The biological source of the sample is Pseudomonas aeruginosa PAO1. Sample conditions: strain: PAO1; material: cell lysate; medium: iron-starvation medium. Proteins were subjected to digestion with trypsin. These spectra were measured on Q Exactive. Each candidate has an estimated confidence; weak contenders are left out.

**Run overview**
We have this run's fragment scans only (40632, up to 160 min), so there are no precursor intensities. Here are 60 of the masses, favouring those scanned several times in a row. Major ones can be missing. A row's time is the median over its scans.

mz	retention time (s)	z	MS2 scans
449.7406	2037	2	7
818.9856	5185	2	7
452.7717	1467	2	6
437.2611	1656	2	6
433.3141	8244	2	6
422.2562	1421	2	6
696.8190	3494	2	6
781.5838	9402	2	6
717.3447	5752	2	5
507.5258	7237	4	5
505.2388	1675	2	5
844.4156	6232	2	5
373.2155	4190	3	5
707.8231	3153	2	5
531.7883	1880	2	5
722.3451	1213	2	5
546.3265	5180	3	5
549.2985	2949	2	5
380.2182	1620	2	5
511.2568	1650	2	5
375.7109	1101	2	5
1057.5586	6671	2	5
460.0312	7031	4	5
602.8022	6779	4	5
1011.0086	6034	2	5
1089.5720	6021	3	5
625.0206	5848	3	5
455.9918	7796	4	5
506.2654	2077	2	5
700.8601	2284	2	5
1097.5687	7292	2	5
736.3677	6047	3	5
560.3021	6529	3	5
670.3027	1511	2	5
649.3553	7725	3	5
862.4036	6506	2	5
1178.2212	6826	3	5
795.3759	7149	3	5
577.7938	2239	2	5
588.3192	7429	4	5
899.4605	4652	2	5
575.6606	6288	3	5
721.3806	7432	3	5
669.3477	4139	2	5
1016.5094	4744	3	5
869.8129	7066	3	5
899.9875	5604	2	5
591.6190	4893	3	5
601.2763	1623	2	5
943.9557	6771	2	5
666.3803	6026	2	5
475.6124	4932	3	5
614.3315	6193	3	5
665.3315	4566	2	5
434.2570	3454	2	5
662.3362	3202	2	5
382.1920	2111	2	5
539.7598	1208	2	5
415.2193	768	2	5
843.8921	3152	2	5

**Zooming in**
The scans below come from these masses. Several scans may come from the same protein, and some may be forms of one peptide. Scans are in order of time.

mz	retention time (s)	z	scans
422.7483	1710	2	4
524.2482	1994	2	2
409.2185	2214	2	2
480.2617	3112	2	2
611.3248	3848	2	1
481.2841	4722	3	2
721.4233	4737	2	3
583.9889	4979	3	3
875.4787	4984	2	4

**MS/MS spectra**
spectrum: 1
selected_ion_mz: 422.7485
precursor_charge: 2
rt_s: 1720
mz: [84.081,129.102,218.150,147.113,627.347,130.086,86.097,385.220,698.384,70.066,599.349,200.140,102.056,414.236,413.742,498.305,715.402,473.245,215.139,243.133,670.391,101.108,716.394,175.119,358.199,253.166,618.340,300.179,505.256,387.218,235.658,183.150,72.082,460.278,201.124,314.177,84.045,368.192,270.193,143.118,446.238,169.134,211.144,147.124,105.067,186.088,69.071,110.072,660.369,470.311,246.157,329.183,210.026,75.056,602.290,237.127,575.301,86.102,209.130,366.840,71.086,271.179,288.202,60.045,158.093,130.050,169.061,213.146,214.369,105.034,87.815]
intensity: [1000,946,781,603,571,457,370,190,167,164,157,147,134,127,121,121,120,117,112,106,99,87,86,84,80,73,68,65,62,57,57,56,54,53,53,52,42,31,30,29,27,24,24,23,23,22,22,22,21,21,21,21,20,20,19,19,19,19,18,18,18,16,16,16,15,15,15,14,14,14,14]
Peak assignments: [(147.113, "y(1) +K"), (218.150, "y(2) +A"), (460.278, "y(4) +IE"), (575.301, "y(5) +D"), (270.193, "b(2) +IR"), (385.220, "b(3) +D"), (498.305, "b(4) +I"), (627.347, "b(5) +E"), (314.177, "b(5)^2"), (698.384, "b(6) +A"), (129.102, "y(1)-18"), (130.086, "y(1)-17"), (200.140, "y(2)-18"), (201.124, "y(2)-17"), (329.183, "y(3)-18"), (253.166, "b(2)-17"), (368.192, "b(3)-17"), (470.311, "a(4)"), (599.349, "a(5)"), (670.391, "a(6)"), (413.742, "prec-18^2"), (414.236, "prec-17^2"), (215.139, "internal-IE-28"), (243.133, "internal-IE"), (84.045, "immonium E-18"), (84.081, "immonium K-17"), (86.097, "immonium L/I"), (101.108, "immonium K"), (102.056, "immonium E")]
Candidates, best first:
1. IRDIEAK | 0.99
Source protein: Transcription elongation factor GreA (greA, Q9HV46)

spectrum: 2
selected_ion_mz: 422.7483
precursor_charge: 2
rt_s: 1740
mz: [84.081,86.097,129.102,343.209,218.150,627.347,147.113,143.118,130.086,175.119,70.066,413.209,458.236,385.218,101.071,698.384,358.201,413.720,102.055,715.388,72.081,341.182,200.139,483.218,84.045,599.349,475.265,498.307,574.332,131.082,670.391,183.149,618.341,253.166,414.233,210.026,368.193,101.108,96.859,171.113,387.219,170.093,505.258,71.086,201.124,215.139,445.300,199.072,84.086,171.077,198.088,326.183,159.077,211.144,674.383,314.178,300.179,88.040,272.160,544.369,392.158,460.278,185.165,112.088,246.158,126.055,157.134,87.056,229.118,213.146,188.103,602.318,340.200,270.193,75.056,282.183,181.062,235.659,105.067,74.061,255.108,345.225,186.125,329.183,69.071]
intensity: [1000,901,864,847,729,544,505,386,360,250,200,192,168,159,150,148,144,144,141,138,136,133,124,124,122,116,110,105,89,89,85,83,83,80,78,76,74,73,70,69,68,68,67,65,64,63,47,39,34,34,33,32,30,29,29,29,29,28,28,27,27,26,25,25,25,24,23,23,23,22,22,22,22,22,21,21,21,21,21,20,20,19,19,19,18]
Same precursor as scan 1 and at about the same time. Recurring here: that scan's b(3), b(4), b(5), b(5)^2, b(6), y(1), y(2) and y(4).
Peak assignments: [(147.113, "y(1) +K"), (218.150, "y(2) +A"), (460.278, "y(4) +IE"), (270.193, "b(2) +IR"), (385.218, "b(3) +D"), (498.307, "b(4) +I"), (627.347, "b(5) +E"), (314.178, "b(5)^2"), (698.384, "b(6) +A"), (129.102, "y(1)-18"), (130.086, "y(1)-17"), (200.139, "y(2)-18"), (201.124, "y(2)-17"), (329.183, "y(3)-18"), (253.166, "b(2)-17"), (368.193, "b(3)-17"), (341.182, "b(6)-17^2"), (599.349, "a(5)"), (670.391, "a(6)"), (414.233, "prec-17^2"), (84.045, "immonium E-18"), (84.081, "immonium K-17"), (86.097, "immonium L/I"), (88.040, "immonium D"), (101.108, "immonium K"), (102.055, "immonium E"), (112.088, "immonium R-17")]
Candidates, best first:
1. IRDIEAK | 0.95
Source protein: Transcription elongation factor GreA (greA, Q9HV46)

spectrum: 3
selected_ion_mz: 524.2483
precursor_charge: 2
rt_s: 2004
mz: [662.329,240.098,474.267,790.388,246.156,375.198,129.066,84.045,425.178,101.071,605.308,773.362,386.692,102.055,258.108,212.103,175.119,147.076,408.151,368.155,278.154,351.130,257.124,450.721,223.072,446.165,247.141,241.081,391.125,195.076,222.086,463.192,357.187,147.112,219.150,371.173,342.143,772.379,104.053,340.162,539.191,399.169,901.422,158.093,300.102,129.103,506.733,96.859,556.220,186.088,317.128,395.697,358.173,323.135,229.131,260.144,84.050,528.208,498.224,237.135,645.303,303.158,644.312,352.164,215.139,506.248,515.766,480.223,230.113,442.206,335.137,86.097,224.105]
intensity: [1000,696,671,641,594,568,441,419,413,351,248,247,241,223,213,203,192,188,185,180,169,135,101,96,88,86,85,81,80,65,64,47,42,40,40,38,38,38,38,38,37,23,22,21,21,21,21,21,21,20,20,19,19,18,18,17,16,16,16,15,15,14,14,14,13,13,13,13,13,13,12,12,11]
Peak assignments: [(175.119, "y(1) +R"), (246.156, "y(2) +A"), (375.198, "y(3) +E"), (474.267, "y(4) +V"), (605.308, "y(5) +M"), (303.158, "y(5)^2"), (662.329, "y(6) +G"), (790.388, "y(7) +Q"), (395.697, "y(7)^2"), (258.108, "b(2) +EQ"), (158.093, "y(1)-17"), (229.131, "y(2)-17"), (357.187, "y(3)-18"), (645.303, "y(6)-17"), (772.379, "y(7)-18"), (773.362, "y(7)-17"), (386.692, "y(7)-18^2"), (901.422, "y(8)-17"), (450.721, "y(8)-18^2"), (240.098, "b(2)-18"), (241.081, "b(2)-17"), (368.155, "b(3)-18"), (425.178, "b(4)-18"), (556.220, "b(5)-18"), (102.055, "a(1)"), (230.113, "a(2)"), (358.173, "a(3)"), (186.088, "internal-QG"), (257.124, "internal-QQ"), (317.128, "internal-QGM"), (84.045, "immonium E-18"), (101.071, "immonium Q"), (104.053, "immonium M")]
Candidates, best first:
1. EQQGMVEAR | 0.99
Source protein: Transcription elongation factor GreA (greA, Q9HV46)

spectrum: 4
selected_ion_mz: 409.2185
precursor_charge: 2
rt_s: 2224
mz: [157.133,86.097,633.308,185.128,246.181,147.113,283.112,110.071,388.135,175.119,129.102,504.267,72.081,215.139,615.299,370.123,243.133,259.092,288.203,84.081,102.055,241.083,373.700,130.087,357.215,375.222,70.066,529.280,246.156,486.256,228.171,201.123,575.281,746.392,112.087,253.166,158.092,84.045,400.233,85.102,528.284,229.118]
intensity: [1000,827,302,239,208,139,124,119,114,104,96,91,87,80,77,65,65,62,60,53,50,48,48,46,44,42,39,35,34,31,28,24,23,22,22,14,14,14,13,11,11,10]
Peak assignments: [(147.113, "y(1) +K"), (246.181, "y(2) +V"), (375.222, "y(3) +E"), (504.267, "y(4) +E"), (633.308, "y(5) +E"), (746.392, "y(6) +L"), (373.700, "y(6)^2"), (185.128, "b(2) +AL"), (129.102, "y(1)-18"), (130.087, "y(1)-17"), (228.171, "y(2)-18"), (357.215, "y(3)-18"), (486.256, "y(4)-18"), (615.299, "y(5)-18"), (157.133, "a(2)"), (201.123, "internal-EV-28"), (215.139, "internal-LE-28"), (229.118, "internal-EV"), (241.083, "internal-EE-18"), (243.133, "internal-LE"), (259.092, "internal-EE"), (370.123, "internal-EEE-18"), (388.135, "internal-EEE"), (72.081, "immonium V"), (84.045, "immonium E-18"), (84.081, "immonium K-17"), (86.097, "immonium L/I"), (102.055, "immonium E")]
Candidates, best first:
1. ALEEEVK | 0.99
Source protein: Transcription elongation factor GreA (greA, Q9HV46)

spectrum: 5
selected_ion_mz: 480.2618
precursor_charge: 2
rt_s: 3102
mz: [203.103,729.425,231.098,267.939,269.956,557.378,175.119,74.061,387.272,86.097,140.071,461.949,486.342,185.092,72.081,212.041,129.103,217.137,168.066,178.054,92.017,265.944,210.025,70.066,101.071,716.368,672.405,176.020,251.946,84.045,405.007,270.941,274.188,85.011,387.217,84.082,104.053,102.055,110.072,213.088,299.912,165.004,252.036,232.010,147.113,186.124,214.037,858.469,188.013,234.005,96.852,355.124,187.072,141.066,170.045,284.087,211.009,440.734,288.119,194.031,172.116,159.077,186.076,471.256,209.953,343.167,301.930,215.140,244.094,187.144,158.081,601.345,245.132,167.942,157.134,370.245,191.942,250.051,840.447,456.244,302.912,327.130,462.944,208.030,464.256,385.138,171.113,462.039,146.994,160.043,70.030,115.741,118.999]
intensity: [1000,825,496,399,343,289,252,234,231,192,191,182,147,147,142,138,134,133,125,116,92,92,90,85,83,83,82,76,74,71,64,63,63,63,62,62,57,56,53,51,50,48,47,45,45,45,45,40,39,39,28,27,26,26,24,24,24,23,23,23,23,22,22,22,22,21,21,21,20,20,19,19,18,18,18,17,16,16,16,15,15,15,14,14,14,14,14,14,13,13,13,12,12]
Peak assignments: [(175.119, "y(1) +R"), (274.188, "y(2) +V"), (387.272, "y(3) +L"), (486.342, "y(4) +V"), (557.378, "y(5) +A"), (672.405, "y(6) +D"), (729.425, "y(7) +G"), (858.469, "y(8) +E"), (231.098, "b(2) +TE"), (288.119, "b(3) +G"), (370.245, "y(3)-17"), (213.088, "b(2)-18"), (385.138, "b(4)-18"), (74.061, "a(1)"), (203.103, "a(2)"), (471.256, "prec-18^2"), (159.077, "internal-EG-28"), (171.113, "internal-AV"), (187.072, "internal-EG"), (244.094, "internal-GDA"), (72.081, "immonium V"), (84.045, "immonium E-18"), (86.097, "immonium L/I"), (102.055, "immonium E")]
Candidates, best first:
1. TEGDAVLVR | 0.99
Source protein: Transcription elongation factor GreA (greA, Q9HV46)

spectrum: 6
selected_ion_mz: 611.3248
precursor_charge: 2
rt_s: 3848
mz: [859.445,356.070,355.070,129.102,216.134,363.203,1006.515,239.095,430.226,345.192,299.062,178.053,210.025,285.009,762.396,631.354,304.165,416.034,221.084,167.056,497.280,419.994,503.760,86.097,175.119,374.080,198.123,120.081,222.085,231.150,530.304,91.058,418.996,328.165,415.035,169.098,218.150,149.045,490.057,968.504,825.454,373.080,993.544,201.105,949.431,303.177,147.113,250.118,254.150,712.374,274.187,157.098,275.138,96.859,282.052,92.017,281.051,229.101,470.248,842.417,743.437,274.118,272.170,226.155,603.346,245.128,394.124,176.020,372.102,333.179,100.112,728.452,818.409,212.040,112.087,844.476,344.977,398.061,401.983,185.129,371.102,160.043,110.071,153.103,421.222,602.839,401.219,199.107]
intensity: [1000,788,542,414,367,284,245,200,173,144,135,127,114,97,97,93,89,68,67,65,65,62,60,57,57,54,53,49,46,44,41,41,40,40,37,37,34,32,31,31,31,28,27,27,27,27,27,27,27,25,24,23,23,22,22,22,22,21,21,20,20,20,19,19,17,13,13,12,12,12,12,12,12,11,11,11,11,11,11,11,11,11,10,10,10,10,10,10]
Peak assignments: [(175.119, "y(1) +R"), (303.177, "y(3) +GA"), (530.304, "y(5) +VQ"), (631.354, "y(6) +T"), (762.396, "y(7) +M"), (859.445, "y(8) +P"), (430.226, "y(8)^2"), (1006.515, "y(9) +F"), (503.760, "y(9)^2"), (216.134, "b(2) +SK"), (363.203, "b(3) +F"), (842.417, "y(8)-17"), (421.222, "y(8)-18^2"), (198.123, "b(2)-18"), (199.107, "b(2)-17"), (345.192, "b(3)-18"), (112.087, "immonium R-17"), (120.081, "immonium F")]
Candidates, best first:
1. SKFPMTVQGAR | 0.99
Source protein: Transcription elongation factor GreA (greA, Q9HV46)

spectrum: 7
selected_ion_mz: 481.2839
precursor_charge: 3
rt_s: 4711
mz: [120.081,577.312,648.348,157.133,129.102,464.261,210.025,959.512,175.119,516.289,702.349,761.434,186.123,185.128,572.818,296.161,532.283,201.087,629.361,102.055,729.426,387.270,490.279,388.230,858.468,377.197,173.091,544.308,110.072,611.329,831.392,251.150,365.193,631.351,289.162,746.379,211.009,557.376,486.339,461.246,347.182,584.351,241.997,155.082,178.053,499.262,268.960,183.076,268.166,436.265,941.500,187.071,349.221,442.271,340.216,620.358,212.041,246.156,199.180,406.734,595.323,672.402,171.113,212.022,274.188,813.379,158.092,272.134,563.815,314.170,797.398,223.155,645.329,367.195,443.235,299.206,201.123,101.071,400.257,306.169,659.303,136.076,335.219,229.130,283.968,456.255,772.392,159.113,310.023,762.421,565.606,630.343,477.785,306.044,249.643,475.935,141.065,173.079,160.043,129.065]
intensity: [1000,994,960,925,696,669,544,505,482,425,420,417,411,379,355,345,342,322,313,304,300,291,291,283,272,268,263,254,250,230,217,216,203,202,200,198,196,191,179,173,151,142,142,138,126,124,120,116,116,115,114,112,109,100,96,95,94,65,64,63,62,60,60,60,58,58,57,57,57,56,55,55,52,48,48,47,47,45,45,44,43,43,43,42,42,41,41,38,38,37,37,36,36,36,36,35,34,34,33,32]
Relative to scan 5, the neutral mass is about 482.32 Da heavier. Shared peaks include scan 5's y(1), y(2), y(3), y(4), y(5), y(6), y(7) and y(8).
Peak assignments: [(175.119, "y(1) +R"), (274.188, "y(2) +V"), (387.270, "y(3) +L"), (486.339, "y(4) +V"), (557.376, "y(5) +A"), (672.402, "y(6) +D"), (729.426, "y(7) +G"), (858.468, "y(8) +E"), (959.512, "y(9) +T"), (544.308, "y(10)^2 +K"), (572.818, "y(11)^2 +G"), (629.361, "y(12)^2 +I"), (185.128, "b(2) +AL"), (443.235, "b(9)^2"), (158.092, "y(1)-17"), (941.500, "y(9)-18"), (563.815, "y(11)-18^2"), (620.358, "y(12)-18^2"), (157.133, "a(2)"), (299.206, "internal-IGK"), (400.257, "internal-IGKT"), (102.055, "immonium E")]
Candidates, best first:
1. ALIGKTEGDAVLVR | 0.99
Source protein: Transcription elongation factor GreA (greA, Q9HV46)
Probable second peptide in the scan: GRIEKLDVASQAR (3+), giving y(2) 246.156, b(4) 456.255, y(4) 461.246, y(5) 532.283, b(5) 584.351, y(6) 631.351, y(7) 746.379

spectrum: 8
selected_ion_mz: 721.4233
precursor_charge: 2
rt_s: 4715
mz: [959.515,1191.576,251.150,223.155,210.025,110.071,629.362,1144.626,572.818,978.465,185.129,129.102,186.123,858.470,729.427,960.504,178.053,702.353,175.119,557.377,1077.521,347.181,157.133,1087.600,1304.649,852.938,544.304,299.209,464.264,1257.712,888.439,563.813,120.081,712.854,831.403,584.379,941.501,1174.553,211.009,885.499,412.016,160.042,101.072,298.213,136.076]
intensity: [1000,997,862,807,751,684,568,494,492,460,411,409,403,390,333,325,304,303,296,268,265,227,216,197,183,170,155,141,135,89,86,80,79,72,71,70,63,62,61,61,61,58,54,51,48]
The same neutral mass as scan 7, in a different charge state and at about the same time. The peaks in common include scan 7's y(1), y(5), y(7), y(8), y(9), y(10)^2, y(11)^2 and y(12)^2.
Peak assignments: [(175.119, "y(1) +R"), (557.377, "y(5)"), (729.427, "y(7) +GD"), (858.470, "y(8) +E"), (959.515, "y(9) +T"), (1087.600, "y(10) +K"), (544.304, "y(10)^2"), (1144.626, "y(11) +G"), (572.818, "y(11)^2"), (1257.712, "y(12) +I"), (629.362, "y(12)^2"), (185.129, "b(2) +AL"), (298.213, "b(3) +I"), (584.379, "b(6) +GKT"), (941.501, "y(9)-18"), (563.813, "y(11)-18^2"), (157.133, "a(2)"), (299.209, "internal-IGK")]
Candidates, best first:
1. ALIGKTEGDAVLVR | 0.99
Source protein: Transcription elongation factor GreA (greA, Q9HV46)
Probable second peptide in the scan: HLNVFEGEQVNR (2+), giving b(2) 251.150, b(4) 464.264, y(6) 702.353, y(8) 978.465, y(10) 1191.576

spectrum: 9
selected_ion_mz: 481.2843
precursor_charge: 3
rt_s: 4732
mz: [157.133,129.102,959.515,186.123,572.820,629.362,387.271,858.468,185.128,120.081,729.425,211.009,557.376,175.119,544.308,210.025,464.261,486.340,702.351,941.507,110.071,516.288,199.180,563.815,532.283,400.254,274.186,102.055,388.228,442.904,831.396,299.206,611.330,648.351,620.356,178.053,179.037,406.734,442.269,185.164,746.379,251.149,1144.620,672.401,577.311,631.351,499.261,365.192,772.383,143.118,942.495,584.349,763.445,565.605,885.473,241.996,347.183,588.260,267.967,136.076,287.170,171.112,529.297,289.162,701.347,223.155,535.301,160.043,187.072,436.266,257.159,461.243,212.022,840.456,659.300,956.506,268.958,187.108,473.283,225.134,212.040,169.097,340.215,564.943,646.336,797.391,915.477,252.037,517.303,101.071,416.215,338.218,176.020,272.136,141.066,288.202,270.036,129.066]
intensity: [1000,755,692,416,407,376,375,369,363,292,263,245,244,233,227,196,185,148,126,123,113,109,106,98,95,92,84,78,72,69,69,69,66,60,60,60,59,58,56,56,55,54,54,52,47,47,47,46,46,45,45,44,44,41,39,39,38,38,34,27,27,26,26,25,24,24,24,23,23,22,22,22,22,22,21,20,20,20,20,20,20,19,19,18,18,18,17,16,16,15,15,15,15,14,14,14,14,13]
Same neutral mass as scan 8, at another charge and at about the same time. Recurring here: scan 8's y(1), y(5), y(7), y(8), y(9), y(10)^2, y(11)^2 and y(12)^2.
Peak assignments: [(175.119, "y(1) +R"), (274.186, "y(2) +V"), (387.271, "y(3) +L"), (486.340, "y(4) +V"), (557.376, "y(5) +A"), (672.401, "y(6) +D"), (729.425, "y(7) +G"), (858.468, "y(8) +E"), (959.515, "y(9) +T"), (544.308, "y(10)^2 +K"), (572.820, "y(11)^2 +G"), (629.362, "y(12)^2 +I"), (185.128, "b(2) +AL"), (885.473, "b(9)"), (956.506, "b(10) +A"), (257.159, "y(2)-17"), (840.456, "y(8)-18"), (941.507, "y(9)-18"), (942.495, "y(9)-17"), (535.301, "y(10)-18^2"), (563.815, "y(11)-18^2"), (620.356, "y(12)-18^2"), (157.133, "a(2)"), (143.118, "internal-IG-28"), (171.112, "internal-IG"), (186.123, "internal-GK"), (187.072, "internal-EG"), (287.170, "internal-GKT"), (299.206, "internal-IGK"), (400.254, "internal-IGKT"), (416.215, "internal-GKTE"), (102.055, "immonium E")]
Candidates, best first:
1. ALIGKTEGDAVLVR | 0.99
Source protein: Transcription elongation factor GreA (greA, Q9HV46)

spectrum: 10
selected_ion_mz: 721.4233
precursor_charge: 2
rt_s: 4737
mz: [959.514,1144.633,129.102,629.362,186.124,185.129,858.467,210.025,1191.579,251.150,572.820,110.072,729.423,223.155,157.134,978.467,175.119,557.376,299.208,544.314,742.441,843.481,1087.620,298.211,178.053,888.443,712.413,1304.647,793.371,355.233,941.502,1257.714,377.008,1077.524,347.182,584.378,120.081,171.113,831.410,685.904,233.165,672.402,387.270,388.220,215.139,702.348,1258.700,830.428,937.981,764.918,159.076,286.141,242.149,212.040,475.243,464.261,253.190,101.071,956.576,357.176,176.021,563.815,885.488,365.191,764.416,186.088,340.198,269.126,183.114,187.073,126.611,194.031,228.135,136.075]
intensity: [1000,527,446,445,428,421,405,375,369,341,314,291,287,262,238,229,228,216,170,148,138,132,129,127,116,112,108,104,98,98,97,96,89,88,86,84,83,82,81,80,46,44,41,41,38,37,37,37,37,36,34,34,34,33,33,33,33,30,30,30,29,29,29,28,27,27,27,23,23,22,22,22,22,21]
Same precursor as scan 8 and at about the same time. Recurring here: scan 8's y(8), y(9), y(10), y(10)^2, y(11), y(11)^2, y(12) and y(12)^2.
Peak assignments: [(175.119, "y(1) +R"), (387.270, "y(3) +LV"), (557.376, "y(5) +AV"), (672.402, "y(6) +D"), (729.423, "y(7) +G"), (858.467, "y(8) +E"), (959.514, "y(9) +T"), (1087.620, "y(10) +K"), (544.314, "y(10)^2"), (1144.633, "y(11) +G"), (572.820, "y(11)^2"), (1257.714, "y(12) +I"), (629.362, "y(12)^2"), (685.904, "y(13)^2 +L"), (185.129, "b(2) +AL"), (298.211, "b(3) +I"), (355.233, "b(4) +G"), (584.378, "b(6) +KT"), (941.502, "y(9)-18"), (563.815, "y(11)-18^2"), (157.134, "a(2)"), (712.413, "prec-18^2"), (159.076, "internal-EG-28"), (171.113, "internal-IG"), (186.124, "internal-GK"), (187.073, "internal-EG"), (286.141, "internal-DAV"), (299.208, "internal-IGK")]
Candidates, best first:
1. ALIGKTEGDAVLVR | 0.99
Source protein: Transcription elongation factor GreA (greA, Q9HV46)
Probable second peptide in the scan: HLNVFEGEQVNR (2+), giving b(2) 251.150, b(3) 365.191, b(4) 464.261, y(6) 702.348, y(8) 978.467, y(9) 1077.524, y(10) 1191.579

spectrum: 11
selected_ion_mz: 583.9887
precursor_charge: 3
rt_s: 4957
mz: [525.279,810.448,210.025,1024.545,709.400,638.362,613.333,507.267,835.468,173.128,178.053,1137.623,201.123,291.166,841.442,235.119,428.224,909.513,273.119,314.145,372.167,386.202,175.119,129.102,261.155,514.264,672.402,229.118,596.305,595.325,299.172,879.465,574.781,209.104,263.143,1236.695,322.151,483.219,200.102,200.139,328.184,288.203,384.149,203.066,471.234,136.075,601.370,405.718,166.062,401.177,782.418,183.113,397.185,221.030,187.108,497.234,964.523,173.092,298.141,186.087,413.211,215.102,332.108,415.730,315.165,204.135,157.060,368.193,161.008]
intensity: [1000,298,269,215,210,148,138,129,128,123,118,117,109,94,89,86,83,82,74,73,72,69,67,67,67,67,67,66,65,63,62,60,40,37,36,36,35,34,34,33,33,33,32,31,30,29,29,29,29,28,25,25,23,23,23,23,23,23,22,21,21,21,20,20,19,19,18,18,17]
Peak assignments: [(204.135, "y(2) +GK"), (291.166, "y(3) +S"), (428.224, "y(4) +H"), (525.279, "y(5) +P"), (263.143, "y(5)^2"), (638.362, "y(6) +I"), (709.400, "y(7) +A"), (810.448, "y(8) +T"), (909.513, "y(9) +V"), (1024.545, "y(10) +D"), (1137.623, "y(11) +I"), (1236.695, "y(12) +V"), (201.123, "b(2) +LS"), (315.165, "b(3) +N"), (386.202, "b(4) +A"), (514.264, "b(5) +Q"), (613.333, "b(6) +V"), (841.442, "b(8) +ID"), (129.102, "y(1)-18"), (187.108, "y(2)-17"), (507.267, "y(5)-18"), (183.113, "b(2)-18"), (298.141, "b(3)-17"), (368.193, "b(4)-18"), (497.234, "b(5)-17"), (595.325, "b(6)-18"), (596.305, "b(6)-17"), (173.128, "a(2)"), (173.092, "internal-TA"), (186.087, "internal-NA"), (200.102, "internal-AQ"), (215.102, "internal-DV"), (229.118, "internal-ID"), (235.119, "internal-PH"), (273.119, "internal-SNA"), (299.172, "internal-AQV"), (314.145, "internal-NAQ"), (322.151, "internal-PHS"), (328.184, "internal-VID"), (401.177, "internal-SNAQ")]
Candidates, best first:
1. LSNAQVIDVTAIPHSGK | 0.99
Source protein: Transcription elongation factor GreA (greA, Q9HV46)

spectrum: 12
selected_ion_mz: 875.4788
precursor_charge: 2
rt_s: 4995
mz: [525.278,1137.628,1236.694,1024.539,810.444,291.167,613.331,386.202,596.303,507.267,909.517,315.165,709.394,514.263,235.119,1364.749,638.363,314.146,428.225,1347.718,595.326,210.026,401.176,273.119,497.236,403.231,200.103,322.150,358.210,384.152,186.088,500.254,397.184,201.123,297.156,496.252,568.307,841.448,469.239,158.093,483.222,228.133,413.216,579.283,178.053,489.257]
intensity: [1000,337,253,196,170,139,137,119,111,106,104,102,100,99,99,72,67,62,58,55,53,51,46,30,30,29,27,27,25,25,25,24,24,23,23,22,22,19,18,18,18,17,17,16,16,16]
The same neutral mass as scan 11, at another charge. Shared peaks include scan 11's y(5), y(6), y(7), y(8), y(9), y(10), y(11) and y(12).
Peak assignments: [(291.167, "y(3) +SGK"), (428.225, "y(4) +H"), (525.278, "y(5) +P"), (638.363, "y(6) +I"), (709.394, "y(7) +A"), (810.444, "y(8) +T"), (909.517, "y(9) +V"), (1024.539, "y(10) +D"), (1137.628, "y(11) +I"), (1236.694, "y(12) +V"), (1364.749, "y(13) +Q"), (201.123, "b(2) +LS"), (315.165, "b(3) +N"), (386.202, "b(4) +A"), (514.263, "b(5) +Q"), (613.331, "b(6) +V"), (841.448, "b(8) +ID"), (507.267, "y(5)-18"), (1347.718, "y(13)-17"), (297.156, "b(3)-18"), (496.252, "b(5)-18"), (497.236, "b(5)-17"), (595.326, "b(6)-18"), (596.303, "b(6)-17"), (358.210, "a(4)"), (158.093, "internal-NA-28"), (186.088, "internal-NA"), (200.103, "internal-AQ"), (228.133, "internal-QV"), (235.119, "internal-PH"), (273.119, "internal-SNA"), (314.146, "internal-NAQ"), (322.150, "internal-PHS"), (401.176, "internal-SNAQ"), (413.216, "internal-NAQV")]
Candidates, best first:
1. LSNAQVIDVTAIPHSGK | 0.99
Source protein: Transcription elongation factor GreA (greA, Q9HV46)

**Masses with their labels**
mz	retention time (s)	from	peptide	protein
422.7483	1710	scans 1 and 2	IRDIEAK	greA
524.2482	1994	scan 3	EQQGMVEAR	greA
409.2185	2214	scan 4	ALEEEVK	greA
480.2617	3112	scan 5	TEGDAVLVR	greA
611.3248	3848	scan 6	SKFPMTVQGAR	greA
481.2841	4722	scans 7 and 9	ALIGKTEGDAVLVR	greA
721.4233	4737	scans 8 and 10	ALIGKTEGDAVLVR	greA
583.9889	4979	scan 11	LSNAQVIDVTAIPHSGK	greA
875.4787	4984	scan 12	LSNAQVIDVTAIPHSGK	greA

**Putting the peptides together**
- Scans 1, 2, 3, 4, 5, 6, 7, 8, 9, 10, 11 and 12: 7 peptides of Transcription elongation factor GreA (greA, Q9HV46). These scans cover residues 2-19, 53-85 and 129-142 of its 158 residues.